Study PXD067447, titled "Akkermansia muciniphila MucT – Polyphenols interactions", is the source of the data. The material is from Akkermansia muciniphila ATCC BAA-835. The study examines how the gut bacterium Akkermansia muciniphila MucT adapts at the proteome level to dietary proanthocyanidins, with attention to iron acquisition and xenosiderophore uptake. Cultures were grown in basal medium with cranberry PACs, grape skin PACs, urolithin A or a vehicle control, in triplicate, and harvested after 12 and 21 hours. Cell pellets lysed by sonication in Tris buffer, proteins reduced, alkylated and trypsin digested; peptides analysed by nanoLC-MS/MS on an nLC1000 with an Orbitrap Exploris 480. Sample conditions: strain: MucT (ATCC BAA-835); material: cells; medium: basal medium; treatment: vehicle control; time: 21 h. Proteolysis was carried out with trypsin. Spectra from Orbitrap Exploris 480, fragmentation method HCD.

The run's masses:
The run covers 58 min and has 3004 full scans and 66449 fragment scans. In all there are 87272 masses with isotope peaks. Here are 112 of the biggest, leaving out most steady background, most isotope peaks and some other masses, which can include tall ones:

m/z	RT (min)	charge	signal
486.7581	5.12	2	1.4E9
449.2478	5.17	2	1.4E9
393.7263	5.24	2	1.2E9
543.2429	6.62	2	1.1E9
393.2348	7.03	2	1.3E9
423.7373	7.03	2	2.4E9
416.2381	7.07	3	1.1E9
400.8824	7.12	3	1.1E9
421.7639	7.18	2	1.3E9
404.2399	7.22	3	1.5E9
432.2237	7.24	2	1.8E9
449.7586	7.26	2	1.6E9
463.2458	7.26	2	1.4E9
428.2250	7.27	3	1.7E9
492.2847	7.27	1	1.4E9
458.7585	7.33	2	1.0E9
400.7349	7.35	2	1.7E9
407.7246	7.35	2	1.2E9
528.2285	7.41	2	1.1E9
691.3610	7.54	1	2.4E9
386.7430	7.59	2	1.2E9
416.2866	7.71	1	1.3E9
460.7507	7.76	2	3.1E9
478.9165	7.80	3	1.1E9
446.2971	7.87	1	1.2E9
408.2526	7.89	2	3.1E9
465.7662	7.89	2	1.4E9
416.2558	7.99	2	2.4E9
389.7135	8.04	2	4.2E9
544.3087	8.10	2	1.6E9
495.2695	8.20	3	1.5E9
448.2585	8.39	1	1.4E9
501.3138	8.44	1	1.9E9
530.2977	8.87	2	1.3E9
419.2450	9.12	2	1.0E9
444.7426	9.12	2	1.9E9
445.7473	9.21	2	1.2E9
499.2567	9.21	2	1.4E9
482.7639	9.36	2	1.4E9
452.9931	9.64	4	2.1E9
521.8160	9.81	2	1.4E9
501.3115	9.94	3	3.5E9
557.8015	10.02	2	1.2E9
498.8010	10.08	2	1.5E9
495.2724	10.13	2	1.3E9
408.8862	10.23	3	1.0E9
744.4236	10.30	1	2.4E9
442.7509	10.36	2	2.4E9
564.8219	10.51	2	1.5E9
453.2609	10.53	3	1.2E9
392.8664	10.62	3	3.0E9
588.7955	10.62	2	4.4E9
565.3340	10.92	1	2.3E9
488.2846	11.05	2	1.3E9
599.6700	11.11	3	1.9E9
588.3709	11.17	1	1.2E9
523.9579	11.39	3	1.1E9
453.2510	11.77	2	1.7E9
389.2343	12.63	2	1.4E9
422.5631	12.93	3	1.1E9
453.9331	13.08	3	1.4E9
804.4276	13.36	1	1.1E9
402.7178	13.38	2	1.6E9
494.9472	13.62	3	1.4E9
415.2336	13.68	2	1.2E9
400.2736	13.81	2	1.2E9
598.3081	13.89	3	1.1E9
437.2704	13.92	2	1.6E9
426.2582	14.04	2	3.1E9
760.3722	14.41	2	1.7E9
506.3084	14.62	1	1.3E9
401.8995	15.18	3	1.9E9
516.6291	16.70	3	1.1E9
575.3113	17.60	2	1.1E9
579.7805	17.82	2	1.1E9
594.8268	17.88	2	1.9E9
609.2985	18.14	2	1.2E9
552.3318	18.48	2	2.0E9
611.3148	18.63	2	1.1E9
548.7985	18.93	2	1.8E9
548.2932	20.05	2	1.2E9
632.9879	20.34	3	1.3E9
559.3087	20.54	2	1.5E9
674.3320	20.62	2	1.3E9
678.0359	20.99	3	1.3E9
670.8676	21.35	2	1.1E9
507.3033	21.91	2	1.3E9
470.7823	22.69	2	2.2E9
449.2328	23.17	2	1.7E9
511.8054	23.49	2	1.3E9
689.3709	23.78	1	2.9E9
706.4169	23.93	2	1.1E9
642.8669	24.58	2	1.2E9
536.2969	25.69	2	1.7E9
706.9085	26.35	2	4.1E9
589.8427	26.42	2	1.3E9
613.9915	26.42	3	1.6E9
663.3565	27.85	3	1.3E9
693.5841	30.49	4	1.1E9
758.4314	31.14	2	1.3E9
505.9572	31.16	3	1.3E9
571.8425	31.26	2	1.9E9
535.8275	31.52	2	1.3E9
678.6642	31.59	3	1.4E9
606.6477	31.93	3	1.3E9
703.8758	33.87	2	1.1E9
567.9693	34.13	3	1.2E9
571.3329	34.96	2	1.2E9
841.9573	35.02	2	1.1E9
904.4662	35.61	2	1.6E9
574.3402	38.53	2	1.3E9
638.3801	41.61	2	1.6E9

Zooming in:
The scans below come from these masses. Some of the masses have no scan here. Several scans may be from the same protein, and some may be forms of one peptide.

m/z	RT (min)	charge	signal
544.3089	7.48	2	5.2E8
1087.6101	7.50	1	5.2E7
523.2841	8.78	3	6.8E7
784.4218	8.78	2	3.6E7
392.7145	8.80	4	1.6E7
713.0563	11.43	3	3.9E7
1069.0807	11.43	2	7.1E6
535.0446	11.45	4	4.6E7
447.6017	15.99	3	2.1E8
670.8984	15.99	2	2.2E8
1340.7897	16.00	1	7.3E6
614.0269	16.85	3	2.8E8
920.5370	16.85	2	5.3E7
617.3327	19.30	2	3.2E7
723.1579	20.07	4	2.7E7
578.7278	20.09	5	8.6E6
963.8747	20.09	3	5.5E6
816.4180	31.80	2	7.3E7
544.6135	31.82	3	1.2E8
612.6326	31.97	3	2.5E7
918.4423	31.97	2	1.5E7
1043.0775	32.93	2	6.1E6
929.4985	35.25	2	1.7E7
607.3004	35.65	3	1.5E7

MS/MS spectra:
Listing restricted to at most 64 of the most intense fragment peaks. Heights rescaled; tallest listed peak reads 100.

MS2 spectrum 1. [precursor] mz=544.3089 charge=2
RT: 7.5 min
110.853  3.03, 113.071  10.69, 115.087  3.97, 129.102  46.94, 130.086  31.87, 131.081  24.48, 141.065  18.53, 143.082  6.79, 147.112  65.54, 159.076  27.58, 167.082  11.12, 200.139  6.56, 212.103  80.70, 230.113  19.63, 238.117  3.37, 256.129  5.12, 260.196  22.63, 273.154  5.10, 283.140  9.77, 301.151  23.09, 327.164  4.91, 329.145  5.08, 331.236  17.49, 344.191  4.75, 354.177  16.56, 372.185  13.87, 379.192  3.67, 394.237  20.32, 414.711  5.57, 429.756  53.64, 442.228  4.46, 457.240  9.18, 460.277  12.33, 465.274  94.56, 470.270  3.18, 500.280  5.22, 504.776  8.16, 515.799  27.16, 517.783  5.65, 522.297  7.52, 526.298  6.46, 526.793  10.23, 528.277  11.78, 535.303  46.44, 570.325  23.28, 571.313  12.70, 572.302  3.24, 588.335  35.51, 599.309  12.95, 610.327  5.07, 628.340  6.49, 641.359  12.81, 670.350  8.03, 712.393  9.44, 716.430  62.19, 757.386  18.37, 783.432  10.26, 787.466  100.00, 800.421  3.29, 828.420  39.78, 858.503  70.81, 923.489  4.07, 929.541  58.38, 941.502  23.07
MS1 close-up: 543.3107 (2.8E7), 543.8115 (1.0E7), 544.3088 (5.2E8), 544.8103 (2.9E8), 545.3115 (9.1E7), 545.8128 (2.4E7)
Explained peaks:
y_1 147.11
y_2 260.20
y_3 331.24
y_4 460.28
y_5 588.34
y_6 716.43
y_7 787.47
y_7^2 394.24
y_8 858.50
y_8^2 429.76
y_9 929.54
y_9^2 465.27
y_10^2 515.80
b_2 159.08
b_3 230.11
b_4 301.15
b_5 372.19
b_6 500.28
b_7 628.34
b_8 757.39
b_8^2 379.19
b_9 828.42
b_9^2 414.71
b_10 941.50
y_1-18 129.10
y_1-17 130.09
y_5-18 570.33
y_5-17 571.31
b_2-18 141.07
b_3-18 212.10
b_4-18 283.14
b_5-18 354.18
b_7-18 610.33
b_10-18 923.49
a_2 131.08
a_4 273.15
a_5 344.19
a_9 800.42
p-18^2 535.30
int AA-28 115.09
int AA 143.08
int AK 200.14
int QEA 329.15
int QEAL 442.23
int AKQE 457.24
Sequence: GTAAAKQEALK, firm, 99%

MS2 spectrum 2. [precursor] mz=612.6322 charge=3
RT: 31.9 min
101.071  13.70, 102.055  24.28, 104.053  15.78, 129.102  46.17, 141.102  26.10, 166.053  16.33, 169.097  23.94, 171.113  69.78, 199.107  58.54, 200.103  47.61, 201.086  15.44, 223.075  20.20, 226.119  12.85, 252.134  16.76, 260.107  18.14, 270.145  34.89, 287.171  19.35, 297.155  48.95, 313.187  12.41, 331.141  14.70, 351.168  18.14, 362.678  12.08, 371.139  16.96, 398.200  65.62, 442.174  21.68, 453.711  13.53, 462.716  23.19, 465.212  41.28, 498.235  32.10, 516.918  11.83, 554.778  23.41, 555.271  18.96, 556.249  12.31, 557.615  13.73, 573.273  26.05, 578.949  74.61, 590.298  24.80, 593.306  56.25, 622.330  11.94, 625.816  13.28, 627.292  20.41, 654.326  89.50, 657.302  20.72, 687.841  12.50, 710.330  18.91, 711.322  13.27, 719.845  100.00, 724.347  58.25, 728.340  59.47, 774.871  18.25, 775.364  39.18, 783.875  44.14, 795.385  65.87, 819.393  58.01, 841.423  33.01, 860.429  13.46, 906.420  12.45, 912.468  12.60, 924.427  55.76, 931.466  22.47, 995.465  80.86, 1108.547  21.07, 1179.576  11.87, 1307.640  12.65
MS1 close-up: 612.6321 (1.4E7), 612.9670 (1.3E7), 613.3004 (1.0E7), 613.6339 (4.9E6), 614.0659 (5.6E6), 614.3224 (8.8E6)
Explained peaks:
y_1 166.05
y_2 223.08
y_3 351.17
y_4 465.21
y_5 593.31
y_5^2 297.16
y_6 724.35
y_6^2 362.68
y_7 795.39
y_8 924.43
y_8^2 462.72
y_9 995.47
y_9^2 498.24
y_10 1108.55
y_10^2 554.78
y_11 1179.58
y_11^2 590.30
y_12^2 625.82
y_13 1307.64
y_13^2 654.33
y_14^2 719.85
y_15^2 783.88
y_16^2 819.39
y_17^3 578.95
b_2 199.11
b_3 270.15
b_4 398.20
b_7 657.30
b_8 728.34
b_9 841.42
b_10 912.47
y_3-64 287.17
y_8-64 860.43
y_8-18 906.42
y_8-18^2 453.71
y_9-64 931.47
y_13-64^2 622.33
y_14-64^2 687.84
y_15-18^2 774.87
y_15-17^2 775.36
b_3-18 252.13
b_8-18 710.33
a_2 171.11
int PA-28 141.10
int PA 169.10
int AQ 200.10
int AE 201.09
int QM 260.11
int GAAL 313.19
int AQM 331.14
Imm-Q 101.07
Imm-E 102.06
Imm-M 104.05
Sequence: TPAQMGAALAEAMKNKGM(ox), firm, 99%

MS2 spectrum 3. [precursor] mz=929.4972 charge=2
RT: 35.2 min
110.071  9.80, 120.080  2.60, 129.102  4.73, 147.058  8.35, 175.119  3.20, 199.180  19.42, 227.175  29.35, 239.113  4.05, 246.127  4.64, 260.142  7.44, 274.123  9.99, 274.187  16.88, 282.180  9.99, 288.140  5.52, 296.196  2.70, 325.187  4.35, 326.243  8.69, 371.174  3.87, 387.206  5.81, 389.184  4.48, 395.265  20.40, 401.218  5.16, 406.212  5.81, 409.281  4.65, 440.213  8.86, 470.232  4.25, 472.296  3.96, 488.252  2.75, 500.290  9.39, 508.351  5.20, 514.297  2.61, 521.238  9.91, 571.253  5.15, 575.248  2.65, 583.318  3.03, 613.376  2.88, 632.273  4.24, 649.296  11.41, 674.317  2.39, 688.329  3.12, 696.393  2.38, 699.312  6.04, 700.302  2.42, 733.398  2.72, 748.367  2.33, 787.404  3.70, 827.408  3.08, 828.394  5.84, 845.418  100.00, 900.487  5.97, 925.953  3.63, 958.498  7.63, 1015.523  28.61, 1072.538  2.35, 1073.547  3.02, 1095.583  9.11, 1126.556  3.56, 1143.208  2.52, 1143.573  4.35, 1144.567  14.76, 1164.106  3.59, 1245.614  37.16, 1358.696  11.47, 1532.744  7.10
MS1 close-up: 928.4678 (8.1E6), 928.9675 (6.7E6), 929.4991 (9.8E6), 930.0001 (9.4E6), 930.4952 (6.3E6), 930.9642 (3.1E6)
Explained peaks:
y_3 406.21
y_4 521.24
y_5 649.30
y_6 748.37
y_7 845.42
y_8 958.50
y_9 1015.52
y_10 1144.57
y_11 1245.61
y_12 1358.70
y_13 1532.74
b_2 227.18
b_3 326.24
b_4 500.29
b_5 613.38
b_8 900.49
y_1-18 129.10
y_3-17 389.18
y_5-17 632.27
y_7-18 827.41
y_7-17 828.39
y_10-18 1126.56
a_2 199.18
a_4 472.30
int VC(pam)-28 246.13
int VC(pam) 274.12
int PVQ 325.19
int IVC(pam) 387.21
int PVQD 440.21
int VC(pam)IT 488.25
int PVQDM 571.25
int PVQDMQ 699.31
Sequence: LIVC(pam)ITEGIPVQDMQK, good, 90%

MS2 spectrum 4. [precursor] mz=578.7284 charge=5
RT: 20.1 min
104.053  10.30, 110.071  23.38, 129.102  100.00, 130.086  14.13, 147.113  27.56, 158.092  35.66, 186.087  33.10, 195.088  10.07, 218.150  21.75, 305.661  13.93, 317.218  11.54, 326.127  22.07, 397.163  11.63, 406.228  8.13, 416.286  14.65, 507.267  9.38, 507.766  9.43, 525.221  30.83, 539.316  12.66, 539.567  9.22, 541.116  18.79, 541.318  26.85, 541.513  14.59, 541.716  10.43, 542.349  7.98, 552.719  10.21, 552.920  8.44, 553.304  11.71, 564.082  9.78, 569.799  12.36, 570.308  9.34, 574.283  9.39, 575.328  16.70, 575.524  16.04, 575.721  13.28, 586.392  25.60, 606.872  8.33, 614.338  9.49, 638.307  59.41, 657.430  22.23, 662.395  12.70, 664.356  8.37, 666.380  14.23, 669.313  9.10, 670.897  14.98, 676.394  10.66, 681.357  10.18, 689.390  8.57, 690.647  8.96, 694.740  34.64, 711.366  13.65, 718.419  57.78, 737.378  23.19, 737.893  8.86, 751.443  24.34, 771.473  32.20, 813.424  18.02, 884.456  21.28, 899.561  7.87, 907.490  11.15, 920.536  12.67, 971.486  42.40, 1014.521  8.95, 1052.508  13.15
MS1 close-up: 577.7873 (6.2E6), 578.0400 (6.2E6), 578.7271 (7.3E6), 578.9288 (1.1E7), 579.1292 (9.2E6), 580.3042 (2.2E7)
Explained peaks:
y_1 147.11
y_2 218.15
y_3 317.22
y_4 416.29
y_6 586.39
y_7 657.43
y_8 771.47
y_9 899.56
y_11^2 542.35
y_12^2 606.87
y_13^2 670.90
y_19^2 920.54
y_22^3 694.74
y_23^3 718.42
y_24^3 751.44
y_29^5 541.12
b_3 326.13
b_4 397.16
b_6 525.22
b_7 638.31
b_8 737.38
b_17^2 711.37
b_22^3 664.36
y_1-18 129.10
y_1-17 130.09
p-17^5 575.33
int NA-28 158.09
int NA 186.09
int GH 195.09
Imm-M 104.05
Imm-H 110.07
y_29^5 iso1 541.32
y_29^5 iso2 541.51
y_29^5 iso3 541.72
p-17^5 iso1 575.52
p-17^5 iso2 575.72
Sequence: MGHAGAIVAGGKGTAAAKQEALKNAGIVVAK, firm, 99%

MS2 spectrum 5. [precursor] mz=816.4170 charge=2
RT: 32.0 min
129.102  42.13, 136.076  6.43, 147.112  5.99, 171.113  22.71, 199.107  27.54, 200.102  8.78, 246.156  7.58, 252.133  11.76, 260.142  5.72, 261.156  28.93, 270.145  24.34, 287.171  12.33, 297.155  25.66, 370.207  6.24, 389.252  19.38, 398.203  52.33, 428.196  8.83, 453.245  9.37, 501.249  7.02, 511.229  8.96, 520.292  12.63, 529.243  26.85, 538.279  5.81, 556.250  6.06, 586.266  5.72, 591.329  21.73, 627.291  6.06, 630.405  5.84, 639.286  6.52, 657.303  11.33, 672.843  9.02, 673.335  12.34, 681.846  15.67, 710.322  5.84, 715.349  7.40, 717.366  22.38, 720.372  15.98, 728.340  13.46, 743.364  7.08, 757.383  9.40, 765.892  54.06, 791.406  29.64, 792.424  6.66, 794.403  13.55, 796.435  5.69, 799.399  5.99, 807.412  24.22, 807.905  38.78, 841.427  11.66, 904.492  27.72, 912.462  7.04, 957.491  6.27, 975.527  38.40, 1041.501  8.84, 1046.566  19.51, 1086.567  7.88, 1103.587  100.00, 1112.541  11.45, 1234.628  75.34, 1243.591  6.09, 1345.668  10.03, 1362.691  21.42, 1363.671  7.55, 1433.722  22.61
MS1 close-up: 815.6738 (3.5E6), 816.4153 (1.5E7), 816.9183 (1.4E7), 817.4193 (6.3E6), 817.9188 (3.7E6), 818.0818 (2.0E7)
Against scan 2, the neutral mass is about 204.06 Da lighter. The peaks in common include that scan's b_2, b_3, b_4, b_7, b_8, b_9 and b_10. Shifted by that mass: scan 2's y_3 to 147.11 (y_1 here), y_4 to 261.16 (y_2 here), y_5 to 389.25 (y_3 here), y_6 to 520.29 (y_4 here), y_7 to 591.33 (y_5 here).
Explained peaks:
y_1 147.11
y_2 261.16
y_3 389.25
y_4 520.29
y_5 591.33
y_6 720.37
y_7 791.41
y_8 904.49
y_9 975.53
y_10 1046.57
y_11 1103.59
y_12 1234.63
y_13 1362.69
y_13^2 681.85
y_14 1433.72
y_14^2 717.37
y_15^2 765.89
b_2 199.11
b_3 270.15
b_4 398.20
b_5 529.24
b_6 586.27
b_7 657.30
b_8 728.34
b_9 841.43
b_10 912.46
b_11 1041.50
b_12 1112.54
b_13 1243.59
b_15^2 743.36
y_1-18 129.10
y_11-17 1086.57
y_13-17 1345.67
y_13-18^2 672.84
y_13-17^2 673.34
y_15-17^2 757.38
b_3-18 252.13
b_5-18 511.23
b_7-18 639.29
b_8-18 710.32
a_2 171.11
a_4 370.21
a_5 501.25
p-18^2 807.41
p-17^2 807.91
int AQ 200.10
int MK 260.14
int PAQ 297.16
int PAQM 428.20
Sequence: TPAQMGAALAEAMKNK, firm, 99%

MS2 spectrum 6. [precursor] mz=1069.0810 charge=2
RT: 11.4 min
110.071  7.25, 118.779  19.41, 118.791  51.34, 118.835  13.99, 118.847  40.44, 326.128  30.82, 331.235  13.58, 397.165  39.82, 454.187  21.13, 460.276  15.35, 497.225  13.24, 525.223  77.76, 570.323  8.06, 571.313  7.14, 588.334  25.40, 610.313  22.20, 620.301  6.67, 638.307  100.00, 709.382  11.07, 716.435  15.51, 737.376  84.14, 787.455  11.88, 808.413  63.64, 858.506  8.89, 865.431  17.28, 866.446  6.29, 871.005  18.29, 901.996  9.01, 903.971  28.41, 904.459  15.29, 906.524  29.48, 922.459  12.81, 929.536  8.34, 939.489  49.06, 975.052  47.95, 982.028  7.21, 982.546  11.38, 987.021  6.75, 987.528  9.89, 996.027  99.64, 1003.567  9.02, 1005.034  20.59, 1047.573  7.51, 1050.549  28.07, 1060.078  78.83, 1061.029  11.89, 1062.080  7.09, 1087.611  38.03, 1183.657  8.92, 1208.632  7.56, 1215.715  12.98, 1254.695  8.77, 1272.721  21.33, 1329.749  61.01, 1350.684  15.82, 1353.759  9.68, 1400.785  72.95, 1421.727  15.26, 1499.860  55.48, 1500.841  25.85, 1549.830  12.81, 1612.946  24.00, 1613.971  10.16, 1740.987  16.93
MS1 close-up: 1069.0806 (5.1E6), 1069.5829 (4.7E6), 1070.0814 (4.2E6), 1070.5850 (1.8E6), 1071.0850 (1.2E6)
Against scan 4, the neutral mass is about 752.46 Da lighter. The peaks in common include scan 4's b_3, b_4, b_6, b_7 and b_8.
Explained peaks:
y_3 331.24
y_4 460.28
y_5 588.33
y_6 716.44
y_7 787.46
y_8 858.51
y_9 929.54
y_11 1087.61
y_12 1215.72
y_13 1272.72
y_14 1329.75
y_15 1400.79
y_16 1499.86
y_17 1612.95
y_19 1740.99
y_19^2 871.01
y_20^2 906.52
y_21^2 975.05
y_22^2 1003.57
b_3 326.13
b_4 397.17
b_5 454.19
b_6 525.22
b_7 638.31
b_8 737.38
b_9 808.41
b_10 865.43
b_11 922.46
b_12 1050.55
b_14 1208.63
b_16 1350.68
b_17 1421.73
b_18 1549.83
b_20^2 903.97
b_21^2 939.49
b_22^2 996.03
y_5-18 570.32
y_5-17 571.31
y_13-18 1254.70
b_7-18 620.30
b_11-18 904.46
b_22-18^2 987.02
b_22-17^2 987.53
a_6 497.23
a_7 610.31
a_8 709.38
p-18^2 1060.08
Imm-H 110.07
Sequence: MGHAGAIVAGGKGTAAAKQEALK, firm, 99%

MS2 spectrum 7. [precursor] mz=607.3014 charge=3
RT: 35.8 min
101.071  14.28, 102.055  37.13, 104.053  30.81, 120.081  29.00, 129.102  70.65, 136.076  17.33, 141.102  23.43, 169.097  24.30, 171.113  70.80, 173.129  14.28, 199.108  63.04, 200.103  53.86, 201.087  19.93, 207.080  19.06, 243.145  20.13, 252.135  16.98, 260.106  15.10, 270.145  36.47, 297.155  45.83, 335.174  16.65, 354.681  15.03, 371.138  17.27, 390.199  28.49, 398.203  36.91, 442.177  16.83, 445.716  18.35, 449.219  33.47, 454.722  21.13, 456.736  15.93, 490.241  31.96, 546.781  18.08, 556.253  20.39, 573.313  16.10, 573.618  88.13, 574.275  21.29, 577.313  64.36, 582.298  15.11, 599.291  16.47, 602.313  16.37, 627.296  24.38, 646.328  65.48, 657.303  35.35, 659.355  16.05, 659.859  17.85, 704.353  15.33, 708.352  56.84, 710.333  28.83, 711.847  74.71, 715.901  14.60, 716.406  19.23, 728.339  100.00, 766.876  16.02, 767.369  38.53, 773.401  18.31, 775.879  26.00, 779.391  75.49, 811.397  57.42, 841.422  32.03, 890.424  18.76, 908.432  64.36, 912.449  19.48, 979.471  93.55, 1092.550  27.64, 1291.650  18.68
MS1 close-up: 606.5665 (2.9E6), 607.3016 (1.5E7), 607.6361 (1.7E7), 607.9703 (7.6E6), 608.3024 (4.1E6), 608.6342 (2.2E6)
Against scan 2, the neutral mass is about 15.99 Da lighter. Recurring here: scan 2's b_2, b_3, b_4, b_7, b_8 and b_9. Moved by the same mass: that scan's y_2 to 207.08, y_3 to 335.17, y_4 to 449.22, y_5 to 577.31, y_6 to 708.35.
Explained peaks:
y_2 207.08
y_3 335.17
y_4 449.22
y_5 577.31
y_6 708.35
y_6^2 354.68
y_7 779.39
y_7^2 390.20
y_8 908.43
y_8^2 454.72
y_9 979.47
y_9^2 490.24
y_10 1092.55
y_10^2 546.78
y_11^2 582.30
y_13 1291.65
y_13^2 646.33
y_14^2 711.85
y_15^2 775.88
y_16^2 811.40
y_17^3 573.62
b_2 199.11
b_3 270.15
b_4 398.20
b_7 657.30
b_8 728.34
b_9 841.42
y_8-18 890.42
y_8-18^2 445.72
y_15-18^2 766.88
y_15-17^2 767.37
b_3-18 252.14
b_8-18 710.33
a_2 171.11
int PA-28 141.10
int PA 169.10
int AQ 200.10
int AE 201.09
int KN 243.15
int QM 260.11
int PAQ 297.16
int PAQMGA 556.25
Imm-Q 101.07
Imm-E 102.06
Imm-M 104.05
Sequence: TPAQMGAALAEAMKNKGM, firm, 98%

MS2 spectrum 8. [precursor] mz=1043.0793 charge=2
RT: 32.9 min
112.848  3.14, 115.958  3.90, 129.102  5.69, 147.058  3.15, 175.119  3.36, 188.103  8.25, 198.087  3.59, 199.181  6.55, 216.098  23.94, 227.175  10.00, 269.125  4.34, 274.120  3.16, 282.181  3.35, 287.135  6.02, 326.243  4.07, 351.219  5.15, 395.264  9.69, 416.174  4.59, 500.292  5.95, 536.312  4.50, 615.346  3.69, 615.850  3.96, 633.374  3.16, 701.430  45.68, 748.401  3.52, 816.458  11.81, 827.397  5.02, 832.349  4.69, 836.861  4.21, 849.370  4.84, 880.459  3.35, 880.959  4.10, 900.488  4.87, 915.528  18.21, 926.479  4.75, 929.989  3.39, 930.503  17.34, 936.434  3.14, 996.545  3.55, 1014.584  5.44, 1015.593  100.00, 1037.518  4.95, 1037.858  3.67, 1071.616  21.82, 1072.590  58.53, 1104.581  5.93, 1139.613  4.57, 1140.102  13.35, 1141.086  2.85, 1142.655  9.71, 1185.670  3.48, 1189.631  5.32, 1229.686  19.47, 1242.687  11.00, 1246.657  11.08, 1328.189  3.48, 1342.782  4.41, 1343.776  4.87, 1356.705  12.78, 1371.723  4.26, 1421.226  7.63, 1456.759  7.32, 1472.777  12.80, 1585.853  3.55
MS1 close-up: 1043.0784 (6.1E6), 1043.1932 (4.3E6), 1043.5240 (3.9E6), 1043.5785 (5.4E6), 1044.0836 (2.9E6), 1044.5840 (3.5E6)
Against scan 3, the neutral mass is about 227.16 Da heavier. The peaks in common include scan 3's b_2, b_3, b_4 and b_8. Moved by the same mass: scan 3's y_3 to 633.37 (y_5 here), y_4 to 748.40 (y_6 here), y_7 to 1072.59 (y_9 here), y_8 to 1185.67 (y_10 here), y_9 to 1242.69 (y_11 here).
Explained peaks:
y_5 633.37
y_6 748.40
y_9 1072.59
y_10 1185.67
y_11 1242.69
y_12 1371.72
y_13 1472.78
y_14 1585.85
y_15^2 880.46
y_16^2 929.99
b_2 227.18
b_3 326.24
b_4 500.29
b_8 900.49
y_1-18 129.10
a_2 199.18
y_15^2 iso1 880.96
Sequence: LIVC(pam)ITEGIPVQDMQKVK, good, 90%

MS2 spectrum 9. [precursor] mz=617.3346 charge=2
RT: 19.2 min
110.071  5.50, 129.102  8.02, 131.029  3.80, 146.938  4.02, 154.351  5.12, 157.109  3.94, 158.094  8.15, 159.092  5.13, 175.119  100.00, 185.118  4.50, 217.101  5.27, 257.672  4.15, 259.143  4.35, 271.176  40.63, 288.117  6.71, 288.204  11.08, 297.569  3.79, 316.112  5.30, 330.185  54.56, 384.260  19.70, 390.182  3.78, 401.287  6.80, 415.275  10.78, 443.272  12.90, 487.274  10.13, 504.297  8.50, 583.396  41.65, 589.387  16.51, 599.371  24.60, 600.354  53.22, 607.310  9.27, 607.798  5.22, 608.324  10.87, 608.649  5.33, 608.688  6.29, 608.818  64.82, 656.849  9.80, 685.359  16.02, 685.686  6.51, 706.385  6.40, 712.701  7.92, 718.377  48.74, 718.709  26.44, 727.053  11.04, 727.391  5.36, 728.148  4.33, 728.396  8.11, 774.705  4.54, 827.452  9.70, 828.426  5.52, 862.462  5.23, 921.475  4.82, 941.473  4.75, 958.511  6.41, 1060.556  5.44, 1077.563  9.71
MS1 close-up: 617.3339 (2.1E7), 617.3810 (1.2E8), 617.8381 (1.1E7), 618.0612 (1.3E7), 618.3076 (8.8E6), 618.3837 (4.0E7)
Explained peaks: nothing assigned
Sequence: no reliable match

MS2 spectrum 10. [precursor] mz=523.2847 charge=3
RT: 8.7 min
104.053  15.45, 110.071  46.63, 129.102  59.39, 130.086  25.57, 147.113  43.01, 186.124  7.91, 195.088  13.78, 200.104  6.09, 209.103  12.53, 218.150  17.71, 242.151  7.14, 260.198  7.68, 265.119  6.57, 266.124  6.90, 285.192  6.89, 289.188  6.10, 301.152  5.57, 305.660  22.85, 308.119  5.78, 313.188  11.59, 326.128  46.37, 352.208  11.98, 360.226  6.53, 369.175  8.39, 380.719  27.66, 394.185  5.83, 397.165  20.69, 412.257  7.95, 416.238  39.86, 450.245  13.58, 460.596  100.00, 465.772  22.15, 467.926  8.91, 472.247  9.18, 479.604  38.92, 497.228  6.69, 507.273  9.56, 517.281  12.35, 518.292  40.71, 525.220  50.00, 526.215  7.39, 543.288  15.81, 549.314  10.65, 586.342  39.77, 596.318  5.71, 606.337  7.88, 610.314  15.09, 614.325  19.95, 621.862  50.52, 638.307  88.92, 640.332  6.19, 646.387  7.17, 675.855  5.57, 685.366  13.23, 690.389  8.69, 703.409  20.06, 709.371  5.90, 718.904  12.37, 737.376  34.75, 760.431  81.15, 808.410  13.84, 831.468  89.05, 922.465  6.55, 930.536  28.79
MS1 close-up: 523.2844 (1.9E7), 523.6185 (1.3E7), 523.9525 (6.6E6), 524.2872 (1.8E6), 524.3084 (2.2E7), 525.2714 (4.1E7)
Against scan 6, the neutral mass is about 569.32 Da lighter. Shared peaks include that scan's b_3, b_4, b_6, b_7, b_8 and b_9. Moved by the same mass: scan 6's y_8 to 289.19 (y_3 here), y_9 to 360.23 (y_4 here), y_11 to 518.29 (y_6 here), y_12 to 646.39 (y_7 here), y_13 to 703.41 (y_8 here).
Explained peaks:
y_1 147.11
y_2 218.15
y_3 289.19
y_4 360.23
y_6 518.29
y_7 646.39
y_8 703.41
y_8^2 352.21
y_9 760.43
y_9^2 380.72
y_10 831.47
y_10^2 416.24
y_11 930.54
y_11^2 465.77
y_14^2 586.34
y_15^2 621.86
y_16^2 690.39
y_16^3 460.60
y_17^2 718.90
y_17^3 479.60
b_3 326.13
b_4 397.17
b_6 525.22
b_7 638.31
b_8 737.38
b_9 808.41
b_15^2 640.33
b_16^2 675.86
y_1-18 129.10
y_1-17 130.09
y_13-17^2 549.31
b_3-18 308.12
a_6 497.23
a_7 610.31
p-18^3 517.28
int GK 186.12
int GH 195.09
int AGA 200.10
int HA 209.10
int GAI 242.15
int GHA 266.12
int GTAA 301.15
int AGAI 313.19
Imm-M 104.05
Imm-H 110.07
Sequence: MGHAGAIVAGGKGTAAAK, firm, 99%

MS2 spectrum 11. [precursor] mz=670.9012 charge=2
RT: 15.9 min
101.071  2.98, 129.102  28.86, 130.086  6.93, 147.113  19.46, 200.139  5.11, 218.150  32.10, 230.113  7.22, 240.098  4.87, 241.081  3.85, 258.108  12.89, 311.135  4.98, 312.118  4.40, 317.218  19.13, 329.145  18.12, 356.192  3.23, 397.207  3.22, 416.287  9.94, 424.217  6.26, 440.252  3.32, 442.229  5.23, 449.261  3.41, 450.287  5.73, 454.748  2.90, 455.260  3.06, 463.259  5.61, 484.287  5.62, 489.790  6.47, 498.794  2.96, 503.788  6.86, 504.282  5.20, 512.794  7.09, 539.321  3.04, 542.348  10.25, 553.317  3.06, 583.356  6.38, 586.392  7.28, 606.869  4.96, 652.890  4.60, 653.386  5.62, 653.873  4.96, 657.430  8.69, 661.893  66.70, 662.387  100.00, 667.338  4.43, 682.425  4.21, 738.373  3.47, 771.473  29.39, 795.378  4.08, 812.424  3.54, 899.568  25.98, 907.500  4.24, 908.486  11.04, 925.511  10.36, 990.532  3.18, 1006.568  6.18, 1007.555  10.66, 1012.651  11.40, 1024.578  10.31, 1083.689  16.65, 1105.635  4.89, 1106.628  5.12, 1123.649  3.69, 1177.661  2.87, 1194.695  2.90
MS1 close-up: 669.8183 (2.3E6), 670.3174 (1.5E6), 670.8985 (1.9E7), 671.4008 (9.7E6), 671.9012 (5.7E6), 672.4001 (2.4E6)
Compared with scan 4, the neutral mass is about 1548.82 Da lighter. Recurring here: that scan's y_3, y_4, y_6, y_7, y_8, y_9, y_11^2 and y_12^2.
Explained peaks:
y_1 147.11
y_2 218.15
y_3 317.22
y_4 416.29
y_6 586.39
y_7 657.43
y_8 771.47
y_9 899.57
y_9^2 450.29
y_10 1012.65
y_11 1083.69
y_11^2 542.35
y_12^2 606.87
b_2 258.11
b_3 329.15
b_4 442.23
b_8 812.42
b_9 925.51
b_9^2 463.26
b_10 1024.58
b_10^2 512.79
b_11 1123.65
b_12 1194.70
y_1-18 129.10
y_1-17 130.09
y_2-18 200.14
b_2-18 240.10
b_2-17 241.08
b_3-18 311.14
b_3-17 312.12
b_4-18 424.22
b_6-17 667.34
b_7-17 738.37
b_9-18 907.50
b_9-17 908.49
b_9-17^2 454.75
b_10-18 1006.57
b_10-17 1007.56
b_10-18^2 503.79
b_10-17^2 504.28
b_11-18 1105.64
b_11-17 1106.63
b_11-18^2 553.32
b_12-17 1177.66
a_1 101.07
a_2 230.11
p-18^2 661.89
p-17^2 662.39
int NAGI 356.19
Sequence: QEALKNAGIVVAK, firm, 99%

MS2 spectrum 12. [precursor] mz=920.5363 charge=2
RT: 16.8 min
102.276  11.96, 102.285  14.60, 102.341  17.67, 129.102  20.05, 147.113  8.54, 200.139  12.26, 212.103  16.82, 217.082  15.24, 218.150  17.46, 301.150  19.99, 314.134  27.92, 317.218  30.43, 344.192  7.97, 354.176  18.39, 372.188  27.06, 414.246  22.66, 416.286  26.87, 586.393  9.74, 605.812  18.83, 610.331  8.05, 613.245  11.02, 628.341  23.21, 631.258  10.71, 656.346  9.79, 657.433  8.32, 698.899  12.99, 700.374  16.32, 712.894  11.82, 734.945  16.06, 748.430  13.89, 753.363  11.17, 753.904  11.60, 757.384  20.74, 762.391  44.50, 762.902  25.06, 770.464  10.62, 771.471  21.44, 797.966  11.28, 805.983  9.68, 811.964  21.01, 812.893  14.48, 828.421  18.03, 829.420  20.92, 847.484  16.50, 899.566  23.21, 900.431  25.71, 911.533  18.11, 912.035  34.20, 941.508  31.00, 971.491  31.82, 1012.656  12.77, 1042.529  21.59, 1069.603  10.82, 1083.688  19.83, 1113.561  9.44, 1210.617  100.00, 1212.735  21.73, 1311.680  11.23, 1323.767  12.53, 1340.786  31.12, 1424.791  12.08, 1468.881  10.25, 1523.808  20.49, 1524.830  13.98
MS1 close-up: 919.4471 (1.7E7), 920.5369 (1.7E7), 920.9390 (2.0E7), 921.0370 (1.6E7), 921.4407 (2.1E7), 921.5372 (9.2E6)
Compared with scan 11, the neutral mass is about 499.27 Da heavier. The peaks in common include scan 11's y_3, y_4, y_6, y_7, y_8, y_9, y_10 and y_11. Shifted by that mass, divided by the ion's charge: scan 11's b_2 to 757.38 (b_8 here), b_3 to 828.42 (b_9 here), b_4 to 941.51 (b_10 here), b_9 to 1424.79 (b_15 here), b_9^2 to 712.89 (b_15^2 here).
Explained peaks:
y_1 147.11
y_2 218.15
y_3 317.22
y_4 416.29
y_6 586.39
y_7 657.43
y_8 771.47
y_9 899.57
y_10 1012.66
y_11 1083.69
y_12 1212.74
y_13 1340.79
y_14 1468.88
y_14^2 734.95
y_15^2 770.46
y_16^2 805.98
b_4 301.15
b_5 372.19
b_7 628.34
b_8 757.38
b_9 828.42
b_10 941.51
b_11 1069.60
b_15 1424.79
b_15^2 712.89
b_17^2 811.96
b_18^2 847.48
y_1-18 129.10
y_2-18 200.14
y_13-17 1323.77
b_3-18 212.10
b_5-18 354.18
b_7-18 610.33
a_5 344.19
p-18^2 911.53
p-18^2 iso1 912.04
Sequence: GTAAAKQEALKNAGIVVAK, firm, 99%
Probably co-isolated: SETPDTPAAAAEASQPAAR (2+, m/z 920.94): b_2 217.08, y_4 414.25, b_6 631.26, y_7 700.37, y_8 829.42, y_10 971.49, y_11 1042.53, y_12 1113.56, y_13 1210.62

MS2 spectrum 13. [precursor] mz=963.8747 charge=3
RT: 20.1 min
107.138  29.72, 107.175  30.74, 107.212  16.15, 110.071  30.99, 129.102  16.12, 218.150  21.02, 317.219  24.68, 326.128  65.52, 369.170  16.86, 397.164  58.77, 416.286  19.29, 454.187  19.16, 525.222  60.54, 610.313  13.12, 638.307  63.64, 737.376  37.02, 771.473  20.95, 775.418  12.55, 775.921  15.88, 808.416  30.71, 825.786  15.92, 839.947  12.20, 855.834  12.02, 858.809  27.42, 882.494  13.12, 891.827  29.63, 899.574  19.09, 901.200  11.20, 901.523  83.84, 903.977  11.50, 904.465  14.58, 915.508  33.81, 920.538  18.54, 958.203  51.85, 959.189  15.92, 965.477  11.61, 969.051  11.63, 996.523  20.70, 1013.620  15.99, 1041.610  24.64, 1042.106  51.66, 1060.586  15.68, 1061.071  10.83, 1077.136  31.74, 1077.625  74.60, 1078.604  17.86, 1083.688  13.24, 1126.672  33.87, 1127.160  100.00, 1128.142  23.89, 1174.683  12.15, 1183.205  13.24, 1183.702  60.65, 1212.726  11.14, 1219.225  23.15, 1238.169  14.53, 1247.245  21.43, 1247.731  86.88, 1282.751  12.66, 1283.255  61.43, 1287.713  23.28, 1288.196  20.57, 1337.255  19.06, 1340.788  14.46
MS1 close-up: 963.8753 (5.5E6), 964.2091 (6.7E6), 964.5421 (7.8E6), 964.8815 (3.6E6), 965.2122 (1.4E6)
The same neutral mass as scan 4, in a different charge state and at about the same time. Shared peaks include that scan's b_7, b_8, y_2, y_3, y_4, y_8, y_9 and y_19^2.
Explained peaks:
y_2 218.15
y_3 317.22
y_4 416.29
y_8 771.47
y_9 899.57
y_11 1083.69
y_12 1212.73
y_13 1340.79
y_19^2 920.54
y_22^2 1041.61
y_23^2 1077.14
y_24^2 1126.67
y_25^2 1183.21
y_27^2 1247.25
y_28^2 1282.75
b_3 326.13
b_4 397.16
b_5 454.19
b_6 525.22
b_7 638.31
b_8 737.38
b_9 808.42
b_18^2 775.42
b_20^2 903.98
y_1-18 129.10
y_25-17^2 1174.68
a_4 369.17
a_7 610.31
p-17^3 958.20
Imm-H 110.07
b_18^2 iso1 775.92
y_22^2 iso1 1042.11
Sequence: MGHAGAIVAGGKGTAAAKQEALKNAGIVVAK, firm, 99%

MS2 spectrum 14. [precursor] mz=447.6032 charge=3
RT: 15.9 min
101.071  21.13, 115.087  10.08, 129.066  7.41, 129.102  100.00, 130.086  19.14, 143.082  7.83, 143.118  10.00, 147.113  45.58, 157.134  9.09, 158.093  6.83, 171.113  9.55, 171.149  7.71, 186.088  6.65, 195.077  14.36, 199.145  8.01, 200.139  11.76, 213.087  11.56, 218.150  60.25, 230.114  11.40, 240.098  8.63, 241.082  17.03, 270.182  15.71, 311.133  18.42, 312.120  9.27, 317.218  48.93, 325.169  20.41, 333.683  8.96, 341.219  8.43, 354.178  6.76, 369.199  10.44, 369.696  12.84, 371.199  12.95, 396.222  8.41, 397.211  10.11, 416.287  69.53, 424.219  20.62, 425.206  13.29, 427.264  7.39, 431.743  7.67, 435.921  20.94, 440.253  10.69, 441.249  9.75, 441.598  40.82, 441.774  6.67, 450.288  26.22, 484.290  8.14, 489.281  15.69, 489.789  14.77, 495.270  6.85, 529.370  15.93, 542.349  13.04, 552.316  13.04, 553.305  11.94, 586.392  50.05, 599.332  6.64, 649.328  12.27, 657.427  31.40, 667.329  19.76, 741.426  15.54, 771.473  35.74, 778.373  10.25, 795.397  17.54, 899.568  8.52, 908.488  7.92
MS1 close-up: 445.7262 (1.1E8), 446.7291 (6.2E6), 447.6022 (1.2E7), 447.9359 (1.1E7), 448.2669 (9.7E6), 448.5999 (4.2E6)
The same neutral mass as scan 11, at another charge and at about the same time. Recurring here: that scan's y_3, y_4, y_6, y_7, y_8, y_9, y_9^2 and y_11^2.
Explained peaks:
y_1 147.11
y_2 218.15
y_3 317.22
y_4 416.29
y_5 529.37
y_6 586.39
y_7 657.43
y_8 771.47
y_9 899.57
y_9^2 450.29
y_11^2 542.35
y_1-18 129.10
y_1-17 130.09
y_2-18 200.14
y_9-17^2 441.77
b_2-18 240.10
b_2-17 241.08
b_3-18 311.13
b_3-17 312.12
b_4-18 424.22
b_4-17 425.21
b_5-18 552.32
b_6-18^2 333.68
b_7-18^2 369.20
b_7-17^2 369.70
b_8-17 795.40
b_9-17 908.49
a_1 101.07
a_2 230.11
p-18^3 441.60
int AG 129.07
int GI-28 143.12
int NA-28 158.09
int GI 171.11
int VV-28 171.15
int NA 186.09
int VV 199.15
int GIV 270.18
int AGIV 341.22
int ALKN 427.26
Sequence: QEALKNAGIVVAK, firm, 99%

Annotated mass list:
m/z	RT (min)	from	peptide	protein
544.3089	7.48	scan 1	GTAAAKQEALK	sucD
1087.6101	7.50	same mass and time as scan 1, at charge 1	GTAAAKQEALK	sucD
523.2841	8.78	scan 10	MGHAGAIVAGGKGTAAAK	sucD
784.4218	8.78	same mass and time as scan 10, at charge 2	MGHAGAIVAGGKGTAAAK	sucD
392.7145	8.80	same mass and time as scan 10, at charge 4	MGHAGAIVAGGKGTAAAK	sucD
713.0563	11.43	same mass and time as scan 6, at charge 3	MGHAGAIVAGGKGTAAAKQEALK	sucD
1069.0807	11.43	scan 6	MGHAGAIVAGGKGTAAAKQEALK	sucD
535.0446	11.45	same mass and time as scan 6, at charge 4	MGHAGAIVAGGKGTAAAKQEALK	sucD
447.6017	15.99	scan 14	QEALKNAGIVVAK	sucD
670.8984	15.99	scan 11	QEALKNAGIVVAK	sucD
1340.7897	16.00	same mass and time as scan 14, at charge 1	QEALKNAGIVVAK	sucD
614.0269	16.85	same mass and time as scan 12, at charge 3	GTAAAKQEALKNAGIVVAK	sucD
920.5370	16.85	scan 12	GTAAAKQEALKNAGIVVAK	sucD
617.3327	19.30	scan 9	unknown	-
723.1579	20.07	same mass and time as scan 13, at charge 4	MGHAGAIVAGGKGTAAAKQEALKNAGIVVAK	sucD
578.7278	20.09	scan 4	MGHAGAIVAGGKGTAAAKQEALKNAGIVVAK	sucD
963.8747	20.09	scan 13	MGHAGAIVAGGKGTAAAKQEALKNAGIVVAK	sucD
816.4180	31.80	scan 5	TPAQMGAALAEAMKNK	sucD
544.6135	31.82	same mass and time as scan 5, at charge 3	TPAQMGAALAEAMKNK	sucD
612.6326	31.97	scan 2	TPAQMGAALAEAMKNKGM(ox)	sucD
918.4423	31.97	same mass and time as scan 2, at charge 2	TPAQMGAALAEAMKNKGM(ox)	sucD
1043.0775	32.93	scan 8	LIVC(pam)ITEGIPVQDMQKVK	sucD
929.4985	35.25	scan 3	LIVC(pam)ITEGIPVQDMQK	sucD
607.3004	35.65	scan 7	TPAQMGAALAEAMKNKGM	sucD

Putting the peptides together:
- Scans 1, 2, 3, 4, 5, 6, 7, 8, 10, 11, 12, 13 and 14: 10 peptides of Succinate--CoA ligase [ADP-forming] subunit alpha (sucD, B2UMH4). These scans cover residues 93-110 and 247-295 of its 295 residues.